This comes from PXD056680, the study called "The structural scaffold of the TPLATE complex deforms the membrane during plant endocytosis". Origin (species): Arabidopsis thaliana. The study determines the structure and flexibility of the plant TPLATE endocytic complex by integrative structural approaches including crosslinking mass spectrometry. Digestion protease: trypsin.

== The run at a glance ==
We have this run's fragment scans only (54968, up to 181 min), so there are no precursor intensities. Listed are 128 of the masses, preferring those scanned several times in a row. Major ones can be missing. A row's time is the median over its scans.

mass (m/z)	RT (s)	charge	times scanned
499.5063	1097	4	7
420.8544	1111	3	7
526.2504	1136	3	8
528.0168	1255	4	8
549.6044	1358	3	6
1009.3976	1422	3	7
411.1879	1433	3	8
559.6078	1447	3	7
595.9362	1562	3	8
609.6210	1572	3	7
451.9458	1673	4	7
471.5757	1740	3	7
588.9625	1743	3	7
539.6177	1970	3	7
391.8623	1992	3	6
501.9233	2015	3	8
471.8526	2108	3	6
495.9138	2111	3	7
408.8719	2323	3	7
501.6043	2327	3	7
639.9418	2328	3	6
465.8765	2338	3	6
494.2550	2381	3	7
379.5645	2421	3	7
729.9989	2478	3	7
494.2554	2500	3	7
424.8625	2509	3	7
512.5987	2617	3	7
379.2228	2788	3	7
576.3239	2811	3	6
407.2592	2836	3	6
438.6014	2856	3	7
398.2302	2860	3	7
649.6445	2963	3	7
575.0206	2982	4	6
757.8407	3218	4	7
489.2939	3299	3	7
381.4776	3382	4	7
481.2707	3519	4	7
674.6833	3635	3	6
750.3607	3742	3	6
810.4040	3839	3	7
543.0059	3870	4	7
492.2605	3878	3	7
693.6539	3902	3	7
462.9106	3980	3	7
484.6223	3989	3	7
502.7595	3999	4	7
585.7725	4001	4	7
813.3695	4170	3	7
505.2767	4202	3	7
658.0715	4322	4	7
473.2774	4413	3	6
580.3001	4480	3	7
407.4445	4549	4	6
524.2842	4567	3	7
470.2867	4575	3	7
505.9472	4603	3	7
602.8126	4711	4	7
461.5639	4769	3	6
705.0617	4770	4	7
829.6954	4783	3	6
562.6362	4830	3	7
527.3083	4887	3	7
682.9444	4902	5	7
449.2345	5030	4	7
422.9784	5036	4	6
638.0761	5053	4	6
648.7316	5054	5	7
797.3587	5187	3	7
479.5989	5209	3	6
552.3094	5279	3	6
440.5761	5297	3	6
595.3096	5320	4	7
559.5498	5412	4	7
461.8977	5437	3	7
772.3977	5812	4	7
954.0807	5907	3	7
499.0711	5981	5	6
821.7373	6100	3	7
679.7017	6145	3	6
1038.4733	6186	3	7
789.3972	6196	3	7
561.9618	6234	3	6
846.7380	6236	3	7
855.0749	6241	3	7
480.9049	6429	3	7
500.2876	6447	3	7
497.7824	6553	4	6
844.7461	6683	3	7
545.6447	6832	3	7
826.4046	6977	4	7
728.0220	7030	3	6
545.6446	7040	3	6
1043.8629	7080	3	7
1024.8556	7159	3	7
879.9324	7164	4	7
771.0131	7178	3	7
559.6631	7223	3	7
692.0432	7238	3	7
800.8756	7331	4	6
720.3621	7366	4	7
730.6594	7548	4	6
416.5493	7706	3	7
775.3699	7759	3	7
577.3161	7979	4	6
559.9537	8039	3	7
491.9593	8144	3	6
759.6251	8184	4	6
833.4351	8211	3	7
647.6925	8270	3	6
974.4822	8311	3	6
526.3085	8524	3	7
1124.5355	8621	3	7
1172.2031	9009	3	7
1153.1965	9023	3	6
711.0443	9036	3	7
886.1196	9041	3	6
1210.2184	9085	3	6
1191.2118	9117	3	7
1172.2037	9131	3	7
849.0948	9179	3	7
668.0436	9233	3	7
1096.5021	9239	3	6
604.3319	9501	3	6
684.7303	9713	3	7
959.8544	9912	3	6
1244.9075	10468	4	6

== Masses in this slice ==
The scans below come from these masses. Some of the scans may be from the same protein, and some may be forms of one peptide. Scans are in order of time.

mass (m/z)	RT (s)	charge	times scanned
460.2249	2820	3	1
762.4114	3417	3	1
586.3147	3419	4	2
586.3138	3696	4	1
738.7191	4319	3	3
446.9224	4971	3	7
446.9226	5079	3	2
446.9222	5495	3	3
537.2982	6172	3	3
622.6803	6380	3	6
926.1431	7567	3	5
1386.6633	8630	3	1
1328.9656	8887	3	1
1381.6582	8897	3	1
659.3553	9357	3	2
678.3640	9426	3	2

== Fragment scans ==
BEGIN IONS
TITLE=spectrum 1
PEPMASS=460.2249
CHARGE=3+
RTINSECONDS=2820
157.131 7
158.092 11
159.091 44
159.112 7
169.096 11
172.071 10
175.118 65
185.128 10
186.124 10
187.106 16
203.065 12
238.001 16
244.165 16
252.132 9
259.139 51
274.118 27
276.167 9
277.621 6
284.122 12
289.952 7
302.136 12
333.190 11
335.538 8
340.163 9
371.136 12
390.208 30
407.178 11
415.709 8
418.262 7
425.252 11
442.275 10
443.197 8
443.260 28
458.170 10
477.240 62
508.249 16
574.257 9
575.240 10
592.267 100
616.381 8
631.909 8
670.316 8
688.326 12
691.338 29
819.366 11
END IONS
Annotation: y_1-NH3 = 158.092, immonium W = 159.091, a_2 = 159.112, b_2-H2O = 169.096, y_1 = 175.118, b_2 = 187.106, internal-SD = 203.065, internal-WS = 274.118, b_3-H2O = 284.122, b_3 = 302.136, y_3 = 333.190, y_4 = 390.208, y_5 = 477.240, y_6-H2O = 574.257, b_5 = 575.240, y_6 = 592.267, b_6-H2O = 670.316, b_6 = 688.326, y_7 = 691.338
Potential peptides:
1. VSDWSIVDSGSAR (confidence 0.99)
From: Transducin/WD40 repeat-like superfamily protein (TWD40-2, F4KIH8)

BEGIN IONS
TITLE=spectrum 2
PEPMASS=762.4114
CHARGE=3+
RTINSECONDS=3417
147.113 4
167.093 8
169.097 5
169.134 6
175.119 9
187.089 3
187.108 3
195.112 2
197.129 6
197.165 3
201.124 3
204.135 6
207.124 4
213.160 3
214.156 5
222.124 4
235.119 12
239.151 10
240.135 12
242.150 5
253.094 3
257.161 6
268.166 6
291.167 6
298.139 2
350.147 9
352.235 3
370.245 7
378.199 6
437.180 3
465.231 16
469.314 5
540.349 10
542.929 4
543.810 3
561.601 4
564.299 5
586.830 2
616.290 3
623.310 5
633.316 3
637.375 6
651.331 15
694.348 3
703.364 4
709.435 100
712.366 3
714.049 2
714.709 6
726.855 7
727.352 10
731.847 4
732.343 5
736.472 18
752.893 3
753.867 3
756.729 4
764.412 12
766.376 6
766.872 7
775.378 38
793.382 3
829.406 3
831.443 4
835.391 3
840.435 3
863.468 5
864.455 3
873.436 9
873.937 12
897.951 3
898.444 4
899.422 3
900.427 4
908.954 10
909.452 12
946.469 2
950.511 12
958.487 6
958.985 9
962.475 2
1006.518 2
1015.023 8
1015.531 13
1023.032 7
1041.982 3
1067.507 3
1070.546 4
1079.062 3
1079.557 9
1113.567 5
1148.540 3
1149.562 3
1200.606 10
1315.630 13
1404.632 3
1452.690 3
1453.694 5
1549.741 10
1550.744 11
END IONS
Annotation: y_1 = 147.113, internal-AP = 169.097, internal-PV-CO = 169.134, y_2-NH3 = 187.108, internal-PV = 197.129, internal-LS = 201.124, y_2 = 204.135, internal-PH-CO = 207.124, internal-IV = 213.160, internal-QI-CO = 214.156, internal-PH = 235.119, b_2-H2O = 239.151, b_2-NH3 = 240.135, internal-QI = 242.150, internal-HD = 253.094, b_2 = 257.161, internal-VAP = 268.166, y_3 = 291.167, internal-PHD = 350.147, b_3-H2O = 352.235, b_3 = 370.245, y_4 = 378.199, internal-PHDS = 437.180, y_5 = 465.231, b_4 = 469.314, b_5 = 540.349, y_6 = 564.299, b_11²⁺ = 586.830, y_7-H2O = 633.316, y_7 = 651.331, b_13-NH3²⁺ = 703.364, y_14²⁺ = 726.855, y_14²⁺ isotope = 727.352, b_7 = 736.472, b_14-NH3²⁺ = 752.893, precursor-NH3³⁺ = 756.729, y_8 = 764.412, y_15-H2O²⁺ = 766.376, y_15-NH3²⁺ = 766.872, y_15²⁺ = 775.378, y_9 = 863.468, y_17²⁺ = 873.436, y_17²⁺ isotope = 873.937, y_18-NH3²⁺ = 900.427, y_18²⁺ = 908.954, y_18²⁺ isotope = 909.452, y_10 = 950.511, y_19²⁺ = 958.487, y_19²⁺ isotope = 958.985, y_20-NH3²⁺ = 1006.518, y_20²⁺ = 1015.023, y_20²⁺ isotope = 1015.531, y_21-NH3²⁺ = 1070.546, y_21²⁺ = 1079.062, y_21²⁺ isotope = 1079.557, y_11 = 1113.567, y_12 = 1200.606, y_13 = 1315.630, y_14 = 1452.690, y_14 isotope = 1453.694, y_15 = 1549.741, y_15 isotope = 1550.744
Potential peptides:
1. KQIVAPVPHDSYSVLSVSSSGK (confidence 0.99)
From: Transducin/WD40 repeat-like superfamily protein (TWD40-2, F4KIH8)

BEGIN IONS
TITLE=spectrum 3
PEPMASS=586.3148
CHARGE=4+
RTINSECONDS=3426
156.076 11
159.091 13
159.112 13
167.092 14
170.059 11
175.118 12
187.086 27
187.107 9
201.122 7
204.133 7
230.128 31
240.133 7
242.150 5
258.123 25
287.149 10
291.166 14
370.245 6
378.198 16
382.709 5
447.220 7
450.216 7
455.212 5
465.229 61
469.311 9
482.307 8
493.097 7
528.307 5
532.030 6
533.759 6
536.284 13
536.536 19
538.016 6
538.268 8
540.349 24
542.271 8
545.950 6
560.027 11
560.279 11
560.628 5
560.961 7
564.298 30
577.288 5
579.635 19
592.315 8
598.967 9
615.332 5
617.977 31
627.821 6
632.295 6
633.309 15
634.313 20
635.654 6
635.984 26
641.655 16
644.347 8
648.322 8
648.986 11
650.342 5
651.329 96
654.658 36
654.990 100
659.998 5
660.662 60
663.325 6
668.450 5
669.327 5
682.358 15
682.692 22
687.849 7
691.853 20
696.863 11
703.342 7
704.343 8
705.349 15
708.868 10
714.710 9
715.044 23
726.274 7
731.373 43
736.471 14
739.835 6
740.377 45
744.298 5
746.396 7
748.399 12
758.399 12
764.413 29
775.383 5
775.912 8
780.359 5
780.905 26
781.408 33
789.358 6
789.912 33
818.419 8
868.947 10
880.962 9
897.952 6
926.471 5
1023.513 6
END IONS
Against scan 2, the neutral mass is about 57.02 Da heavier. Shared peaks include that scan's b_7, y_2, y_3, y_4, y_5, y_6, y_7 and y_8. Moved by the same mass, divided by the ion's charge: scan 2's b_11²⁺ to 615.332.
Annotation: y_2-NH3 = 187.107, y_2 = 204.133, b_2-NH3 = 240.133, y_3 = 291.166, b_3 = 370.245, y_4 = 378.198, y_8²⁺ = 382.709, y_5-H2O = 447.220, y_5 = 465.229, b_4 = 469.311, b_5 = 540.349, y_6 = 564.298, b_11²⁺ = 615.332, y_7 = 651.329, b_12²⁺ = 696.863, b_13-H2O²⁺ = 731.373, b_7 = 736.471, b_13²⁺ = 740.377, internal-PH(cam)DSYS = 744.298, y_8-H2O = 746.396, y_8 = 764.413, b_14-H2O²⁺ = 780.905, b_14-NH3²⁺ = 781.408, b_14²⁺ = 789.912, b_16-H2O²⁺ = 880.962
Potential peptides:
1. KQIVAPVPH(cam)DSYSVLSVSSSGK (confidence 0.65)
2. KQIVAPVPHD(cam)SYSVLSVSSSGK (confidence 0.05)
3. another sequence or form (confidence 0.30)
From: Transducin/WD40 repeat-like superfamily protein (TWD40-2, F4KIH8), if the peptide is right

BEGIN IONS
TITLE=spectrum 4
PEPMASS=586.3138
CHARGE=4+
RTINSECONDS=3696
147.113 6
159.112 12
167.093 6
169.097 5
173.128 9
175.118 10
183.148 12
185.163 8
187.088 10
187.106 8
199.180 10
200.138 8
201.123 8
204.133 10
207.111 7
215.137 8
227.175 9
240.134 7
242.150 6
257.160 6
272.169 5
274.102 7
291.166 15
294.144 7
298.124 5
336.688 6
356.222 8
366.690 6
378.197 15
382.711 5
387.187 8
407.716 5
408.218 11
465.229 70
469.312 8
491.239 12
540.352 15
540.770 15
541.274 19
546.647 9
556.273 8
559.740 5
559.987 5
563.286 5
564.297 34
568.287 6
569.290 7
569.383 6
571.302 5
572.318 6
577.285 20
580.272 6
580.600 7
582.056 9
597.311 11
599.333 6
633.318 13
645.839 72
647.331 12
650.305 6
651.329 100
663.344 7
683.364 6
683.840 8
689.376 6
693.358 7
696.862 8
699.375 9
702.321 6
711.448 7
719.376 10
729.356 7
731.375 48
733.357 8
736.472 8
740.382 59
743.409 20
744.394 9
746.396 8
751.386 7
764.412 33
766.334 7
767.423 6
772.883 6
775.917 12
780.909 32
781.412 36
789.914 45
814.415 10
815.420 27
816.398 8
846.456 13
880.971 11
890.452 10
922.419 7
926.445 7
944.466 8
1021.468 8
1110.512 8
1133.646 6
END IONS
Against scan 2, this peptide measures about 57.01 Da heavier. The peaks in common include scan 2's y_1, y_2, y_3, y_4, y_5, y_6, y_7 and y_8.
Annotation: y_1 = 147.113, internal-AP = 169.097, internal-LS-CO = 173.128, y_2-NH3 = 187.106, internal-LS = 201.123, y_2 = 204.133, b_2-NH3 = 240.134, internal-QI = 242.150, b_2 = 257.160, y_3 = 291.166, y_4 = 378.197, y_8²⁺ = 382.711, y_5 = 465.229, b_4 = 469.312, b_5 = 540.352, y_6 = 564.297, precursor-NH3⁴⁺ = 582.056, y_7-H2O = 633.318, y_7 = 651.329, b_12²⁺ = 696.862, b_13-H2O²⁺ = 731.375, b_7 = 736.472, b_13²⁺ = 740.382, y_8-H2O = 746.396, y_8 = 764.412, b_14-H2O²⁺ = 780.909, precursor³⁺ = 781.412, b_14²⁺ = 789.914, b_15²⁺ = 846.456, b_16-H2O²⁺ = 880.971
Potential peptides:
1. KQIVAPVPH(cam)DSYSVLSVSSSGK (confidence 0.65)
2. KQIVAPVPHD(cam)SYSVLSVSSSGK (confidence 0.05)
3. another sequence or form (confidence 0.30)
From: Transducin/WD40 repeat-like superfamily protein (TWD40-2, F4KIH8), if the peptide is right

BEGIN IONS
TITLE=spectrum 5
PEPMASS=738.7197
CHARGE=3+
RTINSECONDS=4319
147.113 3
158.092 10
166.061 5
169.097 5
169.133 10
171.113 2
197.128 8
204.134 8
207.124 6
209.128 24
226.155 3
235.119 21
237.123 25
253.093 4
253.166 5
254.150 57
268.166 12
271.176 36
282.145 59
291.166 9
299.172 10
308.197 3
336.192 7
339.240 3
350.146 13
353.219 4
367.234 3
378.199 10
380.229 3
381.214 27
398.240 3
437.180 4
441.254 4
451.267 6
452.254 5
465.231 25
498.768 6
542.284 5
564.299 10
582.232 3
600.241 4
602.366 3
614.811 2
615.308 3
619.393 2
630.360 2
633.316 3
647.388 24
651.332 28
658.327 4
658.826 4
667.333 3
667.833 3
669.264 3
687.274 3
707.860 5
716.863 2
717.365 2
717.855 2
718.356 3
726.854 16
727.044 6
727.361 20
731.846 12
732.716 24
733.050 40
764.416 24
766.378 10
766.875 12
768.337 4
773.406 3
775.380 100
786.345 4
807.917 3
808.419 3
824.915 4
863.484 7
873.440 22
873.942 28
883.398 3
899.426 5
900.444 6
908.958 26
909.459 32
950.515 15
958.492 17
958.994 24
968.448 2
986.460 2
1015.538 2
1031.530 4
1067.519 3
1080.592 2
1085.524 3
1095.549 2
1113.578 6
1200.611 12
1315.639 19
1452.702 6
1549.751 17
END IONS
Annotation: none
Potential peptides: unidentified

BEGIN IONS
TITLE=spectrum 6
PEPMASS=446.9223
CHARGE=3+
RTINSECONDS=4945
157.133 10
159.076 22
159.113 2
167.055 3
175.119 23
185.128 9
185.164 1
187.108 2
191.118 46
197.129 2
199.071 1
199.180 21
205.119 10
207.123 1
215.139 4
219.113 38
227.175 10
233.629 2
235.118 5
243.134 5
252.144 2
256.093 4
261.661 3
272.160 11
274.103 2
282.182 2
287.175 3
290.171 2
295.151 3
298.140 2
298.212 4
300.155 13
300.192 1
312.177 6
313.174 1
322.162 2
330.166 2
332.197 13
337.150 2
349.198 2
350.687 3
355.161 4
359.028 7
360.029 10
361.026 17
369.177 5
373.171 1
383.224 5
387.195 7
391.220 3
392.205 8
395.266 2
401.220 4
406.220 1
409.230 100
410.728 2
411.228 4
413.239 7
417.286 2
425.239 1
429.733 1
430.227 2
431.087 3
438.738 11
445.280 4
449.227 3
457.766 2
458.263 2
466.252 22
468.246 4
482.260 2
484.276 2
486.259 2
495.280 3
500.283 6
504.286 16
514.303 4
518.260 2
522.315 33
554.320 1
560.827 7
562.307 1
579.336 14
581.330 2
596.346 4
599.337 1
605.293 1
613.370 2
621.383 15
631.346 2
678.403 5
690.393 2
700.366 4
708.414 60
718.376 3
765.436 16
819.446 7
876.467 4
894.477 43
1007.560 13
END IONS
Annotation: internal-AI-CO = 157.133, internal-SV-CO = 159.113, y_1 = 175.119, internal-AI = 185.128, internal-SV = 187.108, a_2 = 191.118, internal-IL-CO = 199.180, y_3²⁺ = 205.119, internal-PH-CO = 207.123, b_2 = 219.113, internal-IL = 227.175, internal-PH = 235.118, internal-E(cam)S-H2O = 256.093, y_4²⁺ = 261.661, internal-LE(cam)-CO = 272.160, internal-E(cam)S = 274.103, internal-SVL-H2O = 282.182, y_2-NH3 = 295.151, internal-AIL = 298.212, internal-LE(cam) = 300.155, internal-SVL = 300.192, y_2 = 312.177, b_3 = 332.197, internal-E(cam)SV-H2O = 355.161, internal-E(cam)SV = 373.171, y_3-H2O = 391.220, y_3-NH3 = 392.205, y_3 = 409.230, internal-ILE(cam) = 413.239, a_4 = 417.286, y_7-H2O²⁺ = 438.738, b_4 = 445.280, internal-AILE(cam) = 484.276, internal-LE(cam)SV = 486.259, y_8-H2O²⁺ = 495.280, y_8²⁺ = 504.286, y_4 = 522.315, y_9²⁺ = 560.827, y_10²⁺ = 596.346, y_5 = 621.383, b_5 = 631.346, b_6-H2O = 700.366, y_6 = 708.414, b_6 = 718.376, y_7-H2O = 876.467, y_7 = 894.477, y_8 = 1007.560
Potential peptides:
1. FAILE(cam)SVLPHR (confidence 0.75)
2. another sequence or form (confidence 0.25)
From: Transducin/WD40 repeat-like superfamily protein (TWD40-2, F4KIH8), if the peptide is right

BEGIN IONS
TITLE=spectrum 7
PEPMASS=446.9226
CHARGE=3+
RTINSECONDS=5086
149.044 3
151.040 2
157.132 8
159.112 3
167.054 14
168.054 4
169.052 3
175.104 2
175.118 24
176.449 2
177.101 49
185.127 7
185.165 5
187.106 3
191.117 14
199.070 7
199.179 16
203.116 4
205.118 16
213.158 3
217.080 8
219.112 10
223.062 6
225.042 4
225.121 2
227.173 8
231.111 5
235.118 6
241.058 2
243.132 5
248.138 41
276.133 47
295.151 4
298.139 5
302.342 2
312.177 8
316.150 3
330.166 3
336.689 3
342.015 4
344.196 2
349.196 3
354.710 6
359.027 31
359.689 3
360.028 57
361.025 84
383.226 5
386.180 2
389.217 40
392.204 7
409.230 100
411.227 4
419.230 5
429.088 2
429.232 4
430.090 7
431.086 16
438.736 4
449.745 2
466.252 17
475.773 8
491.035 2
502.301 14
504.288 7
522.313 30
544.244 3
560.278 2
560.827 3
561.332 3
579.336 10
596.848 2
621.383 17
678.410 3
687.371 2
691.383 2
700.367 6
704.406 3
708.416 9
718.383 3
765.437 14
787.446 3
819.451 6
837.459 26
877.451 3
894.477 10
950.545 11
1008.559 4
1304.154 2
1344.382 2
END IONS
Annotation: internal-AI-CO = 157.132, internal-SV-CO = 159.112, y_1 = 175.118, a_1 = 177.101, internal-AI = 185.127, internal-VL-CO = 185.165, internal-SV = 187.106, internal-ES-H2O = 199.070, internal-IL-CO = 199.179, y_3²⁺ = 205.118, internal-VL = 213.158, internal-ES = 217.080, internal-LE-H2O = 225.121, internal-IL = 227.173, internal-PH = 235.118, internal-LE = 243.132, a_2 = 248.138, b_2 = 276.133, y_2-NH3 = 295.151, internal-ESV-H2O = 298.139, y_2 = 312.177, internal-ESV = 316.150, internal-LES = 330.166, y_6²⁺ = 354.710, b_3 = 389.217, y_3-NH3 = 392.204, y_3 = 409.230, y_7²⁺ = 419.230, internal-LESV = 429.232, y_8²⁺ = 475.773, b_4 = 502.301, y_4 = 522.313, y_5 = 621.383, y_6-NH3 = 691.383, b_6-H2O = 700.367, y_6 = 708.416, b_6 = 718.383, y_7-H2O = 819.451, y_7 = 837.459, y_8 = 950.545
Potential peptides:
1. (cam)-FAILESVLPHR (confidence 0.70)
2. another sequence or form (confidence 0.30)
From: Transducin/WD40 repeat-like superfamily protein (TWD40-2, F4KIH8), if the peptide is right

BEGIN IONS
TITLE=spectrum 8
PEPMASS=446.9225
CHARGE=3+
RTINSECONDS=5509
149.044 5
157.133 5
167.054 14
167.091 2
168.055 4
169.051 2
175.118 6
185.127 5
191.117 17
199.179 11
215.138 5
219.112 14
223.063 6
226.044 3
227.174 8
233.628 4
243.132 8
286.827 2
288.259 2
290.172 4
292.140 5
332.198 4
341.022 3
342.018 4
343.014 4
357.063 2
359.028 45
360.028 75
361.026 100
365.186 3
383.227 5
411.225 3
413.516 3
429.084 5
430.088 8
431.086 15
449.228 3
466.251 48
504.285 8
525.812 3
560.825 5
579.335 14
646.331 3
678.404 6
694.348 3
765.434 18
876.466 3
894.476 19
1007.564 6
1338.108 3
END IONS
Annotation: y_1 = 175.118, a_2 = 191.117, b_2 = 219.112, y_3²⁺ = 233.628, y_4²⁺ = 290.172, b_3 = 332.198, y_6²⁺ = 383.227, y_3-NH3 = 449.228, y_3 = 466.251, y_8²⁺ = 504.285, y_9²⁺ = 560.825, y_4 = 579.335, y_5 = 678.404, y_6 = 765.434, y_7-H2O = 876.466, y_7 = 894.476, y_8 = 1007.564
Potential peptides:
1. FAILESVLPH(cam)R (confidence 0.75)
2. another sequence or form (confidence 0.25)
From: Transducin/WD40 repeat-like superfamily protein (TWD40-2, F4KIH8), if the peptide is right

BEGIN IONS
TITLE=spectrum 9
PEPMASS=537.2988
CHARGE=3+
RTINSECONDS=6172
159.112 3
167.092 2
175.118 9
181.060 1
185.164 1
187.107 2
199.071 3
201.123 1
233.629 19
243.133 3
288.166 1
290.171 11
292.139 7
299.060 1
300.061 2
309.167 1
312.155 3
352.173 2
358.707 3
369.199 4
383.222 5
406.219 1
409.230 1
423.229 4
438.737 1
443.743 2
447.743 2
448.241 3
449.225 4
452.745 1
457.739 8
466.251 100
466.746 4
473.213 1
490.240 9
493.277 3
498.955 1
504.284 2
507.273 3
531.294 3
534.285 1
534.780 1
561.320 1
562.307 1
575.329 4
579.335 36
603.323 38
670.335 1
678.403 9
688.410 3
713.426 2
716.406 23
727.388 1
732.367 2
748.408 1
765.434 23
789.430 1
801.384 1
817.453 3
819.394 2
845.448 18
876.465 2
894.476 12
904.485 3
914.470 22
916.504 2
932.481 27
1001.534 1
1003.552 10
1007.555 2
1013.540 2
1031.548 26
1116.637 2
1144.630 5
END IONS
Annotation: internal-SV-CO = 159.112, y_1 = 175.118, internal-SV = 187.107, y_3²⁺ = 233.629, internal-LE = 243.133, y_4²⁺ = 290.171, internal-PH(cam) = 292.139, y_2-NH3 = 352.173, b_6²⁺ = 358.707, y_2 = 369.199, y_6²⁺ = 383.222, b_7²⁺ = 423.229, y_7-H2O²⁺ = 438.737, y_7²⁺ = 447.743, y_3-H2O = 448.241, y_3-NH3 = 449.225, b_8-H2O²⁺ = 457.739, y_3 = 466.251, b_8²⁺ = 466.746, b_4-NH3 = 473.213, b_4 = 490.240, y_12³⁺ = 498.955, y_8²⁺ = 504.284, b_9-H2O²⁺ = 507.273, precursor-H2O³⁺ = 531.294, y_4-H2O = 561.320, y_4-NH3 = 562.307, a_5 = 575.329, y_4 = 579.335, b_5 = 603.323, y_5 = 678.403, a_6 = 688.410, b_6 = 716.406, y_6-NH3 = 748.408, y_6 = 765.434, a_7 = 817.453, b_7 = 845.448, y_7-H2O = 876.465, y_7 = 894.476, a_8 = 904.485, b_8-H2O = 914.470, b_8 = 932.481, a_9 = 1003.552, y_8 = 1007.555, b_9-H2O = 1013.540, b_9 = 1031.548, a_10 = 1116.637, b_10 = 1144.630
Potential peptides:
1. DRFAILESVLPH(cam)R (confidence 0.90)
From: Transducin/WD40 repeat-like superfamily protein (TWD40-2, F4KIH8)

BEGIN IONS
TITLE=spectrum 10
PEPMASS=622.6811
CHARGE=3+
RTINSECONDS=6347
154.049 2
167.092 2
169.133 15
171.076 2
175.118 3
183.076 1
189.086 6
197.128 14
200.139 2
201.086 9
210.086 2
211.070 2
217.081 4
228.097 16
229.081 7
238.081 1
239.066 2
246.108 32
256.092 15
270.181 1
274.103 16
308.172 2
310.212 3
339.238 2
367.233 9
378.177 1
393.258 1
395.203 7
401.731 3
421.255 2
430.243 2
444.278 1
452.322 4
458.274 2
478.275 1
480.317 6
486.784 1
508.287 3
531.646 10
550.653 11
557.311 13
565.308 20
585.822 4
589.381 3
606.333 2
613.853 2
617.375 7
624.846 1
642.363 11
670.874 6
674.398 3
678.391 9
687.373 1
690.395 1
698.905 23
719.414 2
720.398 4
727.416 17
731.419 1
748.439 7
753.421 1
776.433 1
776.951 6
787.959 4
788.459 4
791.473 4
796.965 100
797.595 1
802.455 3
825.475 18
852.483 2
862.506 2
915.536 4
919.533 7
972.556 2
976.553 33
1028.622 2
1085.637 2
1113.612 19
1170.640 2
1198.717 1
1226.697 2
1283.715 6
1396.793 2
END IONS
Annotation: internal-PV-CO = 169.133, y_1 = 175.118, internal-PV = 197.128, a_2 = 246.108, b_2-H2O = 256.092, internal-VIG = 270.181, b_2 = 274.103, internal-GLH = 308.172, internal-PVI = 310.212, internal-PVIG = 367.233, y_3-NH3 = 378.177, y_3 = 395.203, internal-IGLH = 421.255, internal-PVIGL = 480.317, y_4 = 508.287, y_16³⁺ = 531.646, y_11²⁺ = 557.311, y_5 = 565.308, y_12²⁺ = 613.853, internal-PVIGLH = 617.375, y_13²⁺ = 642.363, b_14-H2O²⁺ = 670.874, y_6 = 678.391, y_14-NH3²⁺ = 690.395, y_14²⁺ = 698.905, b_15-H2O²⁺ = 727.416, y_15²⁺ = 748.439, y_16-NH3²⁺ = 788.459, y_7 = 791.473, y_16²⁺ = 796.965, y_17-H2O²⁺ = 852.483, y_8 = 862.506, y_9 = 919.533, y_10 = 976.553, y_11 = 1113.612, y_12 = 1226.697, y_13 = 1283.715, y_14 = 1396.793
Potential peptides:
1. (cam)-SEPVIGLHGGALLGIGYR (confidence 0.50)
2. SE(cam)PVIGLHGGALLGIGYR (confidence 0.20)
3. another sequence or form (confidence 0.30)
From: Transducin/WD40 repeat-like superfamily protein (TWD40-2, F4KIH8), if the peptide is right

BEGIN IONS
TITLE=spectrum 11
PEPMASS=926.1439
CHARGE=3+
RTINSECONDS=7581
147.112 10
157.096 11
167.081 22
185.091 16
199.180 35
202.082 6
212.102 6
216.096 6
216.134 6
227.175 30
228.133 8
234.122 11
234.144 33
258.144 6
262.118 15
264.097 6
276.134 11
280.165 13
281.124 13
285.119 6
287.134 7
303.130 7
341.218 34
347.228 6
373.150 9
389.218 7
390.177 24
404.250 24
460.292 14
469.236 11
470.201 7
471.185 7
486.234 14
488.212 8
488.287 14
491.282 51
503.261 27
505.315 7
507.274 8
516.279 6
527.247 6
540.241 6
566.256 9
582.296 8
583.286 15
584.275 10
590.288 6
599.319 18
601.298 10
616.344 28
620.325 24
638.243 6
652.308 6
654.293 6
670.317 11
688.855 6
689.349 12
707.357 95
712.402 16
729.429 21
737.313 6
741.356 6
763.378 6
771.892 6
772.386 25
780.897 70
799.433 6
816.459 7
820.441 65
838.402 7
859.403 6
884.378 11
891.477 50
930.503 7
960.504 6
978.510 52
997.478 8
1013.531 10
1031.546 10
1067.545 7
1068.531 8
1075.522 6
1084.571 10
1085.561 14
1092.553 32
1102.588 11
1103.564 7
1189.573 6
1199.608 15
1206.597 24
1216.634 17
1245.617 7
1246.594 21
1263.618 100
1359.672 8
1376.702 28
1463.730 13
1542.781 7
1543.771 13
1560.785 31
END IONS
Annotation: y_1 = 147.112, internal-PS-CO = 157.096, internal-PS-H2O = 167.081, internal-PS = 185.091, a_2 = 199.180, internal-SN = 202.082, internal-NP = 212.102, internal-NT = 216.096, y_2-H2O = 216.134, b_2 = 227.175, internal-LN = 228.133, internal-NF-CO = 234.122, y_2 = 234.144, internal-SLG = 258.144, internal-NF = 262.118, internal-FQ = 276.134, internal-SNT-H2O = 285.119, internal-NTA = 287.134, internal-SNT = 303.130, b_3 = 341.218, y_3 = 347.228, internal-FQL = 389.218, internal-NFQ = 390.177, y_4 = 404.250, a_4 = 460.292, internal-PSLGN = 469.236, b_4 = 488.287, y_5 = 491.282, internal-LNFQ = 503.261, internal-PSLGNN = 583.286, b_5-NH3 = 599.319, b_5 = 616.344, y_6 = 620.325, y_14²⁺ = 688.855, y_7-H2O = 689.349, y_7 = 707.357, b_6-NH3 = 712.402, b_6 = 729.429, y_16-H2O²⁺ = 771.892, y_16-NH3²⁺ = 772.386, y_16²⁺ = 780.897, b_7-NH3 = 799.433, b_7 = 816.459, y_8 = 820.441, y_9 = 891.477, b_8 = 930.503, y_10-H2O = 960.504, y_10 = 978.510, b_9 = 1031.546, y_11-NH3 = 1075.522, b_10-H2O = 1084.571, b_10-NH3 = 1085.561, y_11 = 1092.553, b_10 = 1102.588, y_12-NH3 = 1189.573, b_11-NH3 = 1199.608, y_12 = 1206.597, b_11 = 1216.634, y_13-NH3 = 1246.594, y_13 = 1263.618, y_14-NH3 = 1359.672, y_14 = 1376.702, y_15 = 1463.730, y_16-H2O = 1542.781, y_16-NH3 = 1543.771, y_16 = 1560.785
Potential peptides:
1. LLNFQLSNTANPSLGNNSALSESGLSK (confidence 0.99)
From: Transducin/WD40 repeat-like superfamily protein (TWD40-2, F4KIH8)

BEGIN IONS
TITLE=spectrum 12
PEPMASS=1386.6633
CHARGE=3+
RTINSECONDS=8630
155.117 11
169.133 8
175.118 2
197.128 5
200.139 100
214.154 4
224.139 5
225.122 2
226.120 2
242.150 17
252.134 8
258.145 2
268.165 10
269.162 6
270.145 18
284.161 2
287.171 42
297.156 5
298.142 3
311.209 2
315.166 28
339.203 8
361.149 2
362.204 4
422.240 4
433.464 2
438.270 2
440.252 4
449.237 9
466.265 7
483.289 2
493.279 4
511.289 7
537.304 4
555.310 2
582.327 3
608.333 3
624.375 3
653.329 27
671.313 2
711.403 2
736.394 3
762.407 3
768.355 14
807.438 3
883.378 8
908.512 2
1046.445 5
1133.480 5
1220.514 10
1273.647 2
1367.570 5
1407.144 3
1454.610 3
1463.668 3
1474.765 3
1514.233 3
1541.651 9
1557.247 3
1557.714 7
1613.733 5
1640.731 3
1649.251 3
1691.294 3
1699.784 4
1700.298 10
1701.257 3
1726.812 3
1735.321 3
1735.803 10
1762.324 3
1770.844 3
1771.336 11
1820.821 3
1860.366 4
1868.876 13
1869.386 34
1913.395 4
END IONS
Annotation: y_4²⁺ = 225.122, y_2-NH3 = 258.145, y_3 = 362.204, y_4 = 449.237, y_6 = 653.329, y_7 = 768.355, y_8 = 883.378, y_9 = 1046.445, y_10 = 1133.480, y_11 = 1220.514, y_12 = 1367.570, y_13 = 1454.610, y_14 = 1541.651, y_15 = 1640.731
Potential peptides:
1. RISPVAATAISTIQSM(ox)PLSGFGNSNVSSFSSYDDGFSSQK at M+1 (confidence 0.60)
2. RISPVAATAISTIQSM(ox)PLSGFGN(deam)SNVSSFSSYDDGFSSQK (confidence 0.15)
3. RISPVAATAISTIQSM(ox)PLSGFGNSN(deam)VSSFSSYDDGFSSQK (confidence 0.10)
4. another sequence or form (confidence 0.15)
From: Transducin/WD40 repeat-like superfamily protein (TWD40-2, F4KIH8)

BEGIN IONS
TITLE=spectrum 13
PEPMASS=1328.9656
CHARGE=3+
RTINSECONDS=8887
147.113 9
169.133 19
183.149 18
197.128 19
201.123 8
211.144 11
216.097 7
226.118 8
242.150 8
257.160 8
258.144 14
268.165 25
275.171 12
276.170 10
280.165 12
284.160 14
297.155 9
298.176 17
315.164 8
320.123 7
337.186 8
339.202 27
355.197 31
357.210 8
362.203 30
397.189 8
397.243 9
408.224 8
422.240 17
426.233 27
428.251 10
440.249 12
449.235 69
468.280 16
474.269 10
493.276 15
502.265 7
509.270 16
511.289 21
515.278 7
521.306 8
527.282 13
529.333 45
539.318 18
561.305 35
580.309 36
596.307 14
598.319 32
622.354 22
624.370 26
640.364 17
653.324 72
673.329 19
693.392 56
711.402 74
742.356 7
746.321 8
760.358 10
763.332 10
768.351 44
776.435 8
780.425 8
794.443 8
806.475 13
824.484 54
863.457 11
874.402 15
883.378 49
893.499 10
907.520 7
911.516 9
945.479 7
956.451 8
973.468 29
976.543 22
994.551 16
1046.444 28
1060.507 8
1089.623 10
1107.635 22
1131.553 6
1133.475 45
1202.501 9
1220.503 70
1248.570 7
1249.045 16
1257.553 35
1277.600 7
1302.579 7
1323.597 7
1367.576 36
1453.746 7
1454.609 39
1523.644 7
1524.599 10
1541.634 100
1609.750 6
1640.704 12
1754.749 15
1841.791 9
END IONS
Annotation: y_1 = 147.113, internal-PV-CO = 169.133, internal-PL-CO = 183.149, internal-PV = 197.128, b_2 = 201.123, internal-PL = 211.144, internal-QS = 216.097, internal-IQ = 242.150, y_2-H2O = 257.160, y_2-NH3 = 258.144, internal-PVA = 268.165, y_2 = 275.171, b_3-H2O = 280.165, internal-SPV = 284.160, b_3 = 298.176, internal-AATA = 315.164, internal-DGF = 320.123, internal-PVAA = 339.202, internal-SPVA = 355.197, internal-ATAI = 357.210, y_3 = 362.203, b_4 = 397.243, internal-PVAAT = 440.249, y_4 = 449.235, b_5 = 468.280, internal-PLSGF = 502.265, internal-PVAATA = 511.289, b_6-H2O = 521.306, b_6 = 539.318, y_5 = 596.307, b_7-H2O = 622.354, b_7 = 640.364, y_6 = 653.324, b_8-H2O = 693.392, b_8 = 711.402, y_7 = 768.351, b_9-H2O = 806.475, b_9 = 824.484, y_8 = 883.378, b_10-H2O = 893.499, b_10 = 911.516, b_11-H2O = 994.551, y_9 = 1046.444, b_12-H2O = 1107.635, y_10 = 1133.475, y_11-H2O = 1202.501, y_11 = 1220.503, y_24-NH3²⁺ = 1249.045, y_24²⁺ = 1257.553, y_12 = 1367.576, y_13 = 1454.609, y_14-NH3 = 1524.599, y_14 = 1541.634, y_15 = 1640.704, y_16 = 1754.749, y_17 = 1841.791
Potential peptides:
1. ISPVAATAISTIQSMPLSGFGNSNVSSFSSYDDGFSSQK (confidence 0.99)
From: Transducin/WD40 repeat-like superfamily protein (TWD40-2, F4KIH8)

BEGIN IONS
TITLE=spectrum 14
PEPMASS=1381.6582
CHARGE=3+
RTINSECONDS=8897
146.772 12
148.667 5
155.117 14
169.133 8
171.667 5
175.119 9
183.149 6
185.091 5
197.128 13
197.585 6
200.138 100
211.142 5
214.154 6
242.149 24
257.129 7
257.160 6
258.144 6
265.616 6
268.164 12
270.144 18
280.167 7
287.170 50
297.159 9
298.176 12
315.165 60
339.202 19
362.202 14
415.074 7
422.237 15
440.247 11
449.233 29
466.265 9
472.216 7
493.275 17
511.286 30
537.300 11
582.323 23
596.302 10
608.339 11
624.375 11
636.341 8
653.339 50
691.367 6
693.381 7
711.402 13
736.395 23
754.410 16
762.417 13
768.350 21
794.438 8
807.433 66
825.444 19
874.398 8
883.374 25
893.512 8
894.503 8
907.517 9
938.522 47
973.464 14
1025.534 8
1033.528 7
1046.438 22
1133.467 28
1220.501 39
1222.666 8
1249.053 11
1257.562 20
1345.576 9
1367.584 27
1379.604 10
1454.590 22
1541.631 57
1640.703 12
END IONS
Annotation: internal-VAA = 242.149, y_2-H2O = 257.160, y_2-NH3 = 258.144, internal-PVA = 268.164, internal-ISP-H2O = 280.167, internal-ISP = 298.176, internal-AATA = 315.165, internal-PVAA = 339.202, y_3 = 362.202, internal-PVAAT = 440.247, y_4 = 449.233, internal-PVAATA = 511.286, y_5 = 596.302, b_6 = 624.375, y_7 = 768.350, y_8 = 883.374, y_9 = 1046.438, y_10 = 1133.467, y_11 = 1220.501, y_13 = 1454.590, y_14 = 1541.631, y_15 = 1640.703
Potential peptides:
1. RISPVAATAISTIQSMPLSGFGN(deam)SNVSSFSSYDDGFSSQK at M+1 (confidence 0.35)
2. RISPVAATAISTIQSMPLSGFGNSN(deam)VSSFSSYDDGFSSQK at M+1 (confidence 0.25)
3. RISPVAATAISTIQ(deam)SMPLSGFGNSNVSSFSSYDDGFSSQK at M+1 (confidence 0.20)
4. RISPVAATAISTIQSMPLSGFGNSNVSSFSSYDDGFSSQK at M+2 (confidence 0.10)
From: Transducin/WD40 repeat-like superfamily protein (TWD40-2, F4KIH8)

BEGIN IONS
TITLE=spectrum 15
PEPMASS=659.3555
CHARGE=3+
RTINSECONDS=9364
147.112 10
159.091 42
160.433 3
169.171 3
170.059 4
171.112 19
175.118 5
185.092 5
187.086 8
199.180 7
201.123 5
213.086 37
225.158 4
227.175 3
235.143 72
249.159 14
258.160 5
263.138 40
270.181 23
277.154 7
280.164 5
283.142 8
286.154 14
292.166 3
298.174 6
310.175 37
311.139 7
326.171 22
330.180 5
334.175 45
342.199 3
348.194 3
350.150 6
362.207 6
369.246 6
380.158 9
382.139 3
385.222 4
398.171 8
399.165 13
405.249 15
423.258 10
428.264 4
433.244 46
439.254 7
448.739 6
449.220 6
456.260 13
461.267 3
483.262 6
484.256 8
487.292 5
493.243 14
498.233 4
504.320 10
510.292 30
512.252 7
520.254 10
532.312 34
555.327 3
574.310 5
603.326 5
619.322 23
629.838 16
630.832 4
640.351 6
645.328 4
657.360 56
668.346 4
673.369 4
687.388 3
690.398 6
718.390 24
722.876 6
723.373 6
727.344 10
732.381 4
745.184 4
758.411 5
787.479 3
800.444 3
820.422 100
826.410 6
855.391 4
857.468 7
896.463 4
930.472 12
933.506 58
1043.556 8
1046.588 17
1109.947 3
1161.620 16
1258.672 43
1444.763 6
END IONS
Annotation: y_1 = 147.112, immonium W = 159.091, internal-VA = 171.112, internal-PD-CO = 185.092, internal-IL-CO = 199.180, internal-SI = 201.123, internal-PD = 213.086, internal-IL = 227.175, a_2 = 235.143, internal-LY-CO = 249.159, internal-VW-CO = 258.160, b_2 = 263.138, internal-VAV = 270.181, internal-LY = 277.154, internal-YF-CO = 283.142, internal-VW = 286.154, y_2-H2O = 292.166, y_2 = 310.175, internal-YF = 311.139, internal-PDI = 326.171, internal-FSI-H2O = 330.180, b_3 = 334.175, internal-DIL = 342.199, internal-FSI = 348.194, internal-VAVV = 369.246, internal-YFS-H2O = 380.158, internal-VVW = 385.222, internal-YFS = 398.171, internal-WPD = 399.165, y_3-H2O = 405.249, y_3 = 423.258, b_4 = 433.244, internal-PDIL = 439.254, internal-AVVW = 456.260, internal-VWPD = 498.233, a_5 = 504.320, y_4 = 510.292, internal-WPDI = 512.252, b_5 = 532.312, y_10²⁺ = 629.838, y_5 = 657.360, a_6 = 690.398, b_6 = 718.390, y_11²⁺ = 722.876, y_11²⁺ isotope = 723.373, y_6 = 820.422, y_14²⁺ = 857.468, b_8 = 930.472, y_7 = 933.506, b_9 = 1043.556, y_8 = 1046.588, y_9 = 1161.620, y_10 = 1258.672, y_11 = 1444.763
Potential peptides:
1. YVAVVWPDILYFSIYK (confidence 0.99)
From: Transducin/WD40 repeat-like superfamily protein (TWD40-2, F4KIH8)

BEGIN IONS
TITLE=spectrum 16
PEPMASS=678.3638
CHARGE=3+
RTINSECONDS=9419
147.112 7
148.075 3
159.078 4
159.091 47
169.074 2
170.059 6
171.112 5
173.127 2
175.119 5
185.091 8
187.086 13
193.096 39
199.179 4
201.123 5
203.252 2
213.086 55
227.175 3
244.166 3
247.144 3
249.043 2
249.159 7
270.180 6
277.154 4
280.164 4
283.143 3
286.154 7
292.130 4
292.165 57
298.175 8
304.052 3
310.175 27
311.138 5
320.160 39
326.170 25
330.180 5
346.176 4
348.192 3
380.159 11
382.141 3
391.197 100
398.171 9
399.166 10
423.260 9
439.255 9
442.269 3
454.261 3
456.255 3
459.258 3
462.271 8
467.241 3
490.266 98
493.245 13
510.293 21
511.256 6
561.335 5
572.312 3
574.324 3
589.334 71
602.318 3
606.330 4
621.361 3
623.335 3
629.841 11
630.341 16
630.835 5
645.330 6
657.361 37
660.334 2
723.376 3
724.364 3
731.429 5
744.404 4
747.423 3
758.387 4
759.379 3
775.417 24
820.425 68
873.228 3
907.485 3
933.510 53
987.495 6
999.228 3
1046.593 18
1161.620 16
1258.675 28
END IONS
Against scan 15, this peptide measures about 57.02 Da heavier. Recurring here: scan 15's y_4, y_5, y_6, y_7, y_8, y_9, y_10 and y_10²⁺. Shifted by that mass: that scan's b_2 to 320.160, b_3 to 391.197, b_4 to 490.266, b_5 to 589.334, b_6 to 775.417.
Annotation: y_1 = 147.112, immonium W = 159.091, internal-VA = 171.112, internal-SI-CO = 173.127, internal-PD-CO = 185.091, a_1 = 193.096, internal-IL-CO = 199.179, internal-SI = 201.123, internal-PD = 213.086, internal-IL = 227.175, internal-LY-CO = 249.159, internal-VAV = 270.180, internal-LY = 277.154, internal-YF-CO = 283.143, internal-VW = 286.154, a_2 = 292.165, y_2 = 310.175, internal-YF = 311.138, b_2 = 320.160, internal-PDI = 326.170, internal-FSI-H2O = 330.180, internal-FSI = 348.192, internal-YFS-H2O = 380.159, b_3 = 391.197, internal-YFS = 398.171, internal-WPD = 399.166, y_3 = 423.260, internal-PDIL = 439.255, a_4 = 462.271, b_4 = 490.266, y_4 = 510.293, internal-LYFS = 511.256, y_9-H2O²⁺ = 572.312, b_5 = 589.334, internal-PDILY = 602.318, y_10²⁺ = 629.841, y_10²⁺ isotope = 630.341, y_5 = 657.361, a_6 = 747.423, b_6 = 775.417, y_6 = 820.425, y_7 = 933.510, b_8 = 987.495, y_8 = 1046.593, y_9 = 1161.620, y_10 = 1258.675
Potential peptides:
1. (cam)-YVAVVWPDILYFSIYK (confidence 0.75)
2. another sequence or form (confidence 0.25)
From: Transducin/WD40 repeat-like superfamily protein (TWD40-2, F4KIH8), if the peptide is right

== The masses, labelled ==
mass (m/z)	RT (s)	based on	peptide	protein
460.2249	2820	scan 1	VSDWSIVDSGSAR	TWD40-2
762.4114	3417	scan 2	KQIVAPVPHDSYSVLSVSSSGK	TWD40-2
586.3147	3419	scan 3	KQIVAPVPH(cam)DSYSVLSVSSSGK (uncertain)	TWD40-2, if the peptide is right
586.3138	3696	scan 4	KQIVAPVPH(cam)DSYSVLSVSSSGK (uncertain)	TWD40-2, if the peptide is right
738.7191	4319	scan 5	no label	-
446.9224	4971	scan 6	FAILE(cam)SVLPHR (uncertain)	TWD40-2, if the peptide is right
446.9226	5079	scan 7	(cam)-FAILESVLPHR (uncertain)	TWD40-2, if the peptide is right
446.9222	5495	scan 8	FAILESVLPH(cam)R (uncertain)	TWD40-2, if the peptide is right
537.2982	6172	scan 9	DRFAILESVLPH(cam)R	TWD40-2
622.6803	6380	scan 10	(cam)-SEPVIGLHGGALLGIGYR (uncertain)	TWD40-2, if the peptide is right
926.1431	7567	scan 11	LLNFQLSNTANPSLGNNSALSESGLSK	TWD40-2
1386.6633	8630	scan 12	RISPVAATAISTIQSM(ox)PLSGFGNSNVSSFSSYDDGFSSQK at M+1 (uncertain)	TWD40-2
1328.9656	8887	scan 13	ISPVAATAISTIQSMPLSGFGNSNVSSFSSYDDGFSSQK	TWD40-2
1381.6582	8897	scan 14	RISPVAATAISTIQSMPLSGFGN(deam)SNVSSFSSYDDGFSSQK at M+1 (uncertain)	TWD40-2
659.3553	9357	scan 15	YVAVVWPDILYFSIYK	TWD40-2
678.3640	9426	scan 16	(cam)-YVAVVWPDILYFSIYK (uncertain)	TWD40-2, if the peptide is right

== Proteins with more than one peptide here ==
- Scans 1, 2, 9, 11, 12, 13, 14 and 15: 7 peptides of Transducin/WD40 repeat-like superfamily protein (TWD40-2, F4KIH8). These scans cover residues 430-456, 470-520, 529-541 and 619-658 of its 1377 residues. Scans 3, 4, 6, 7, 8, 10 and 16 may belong here too.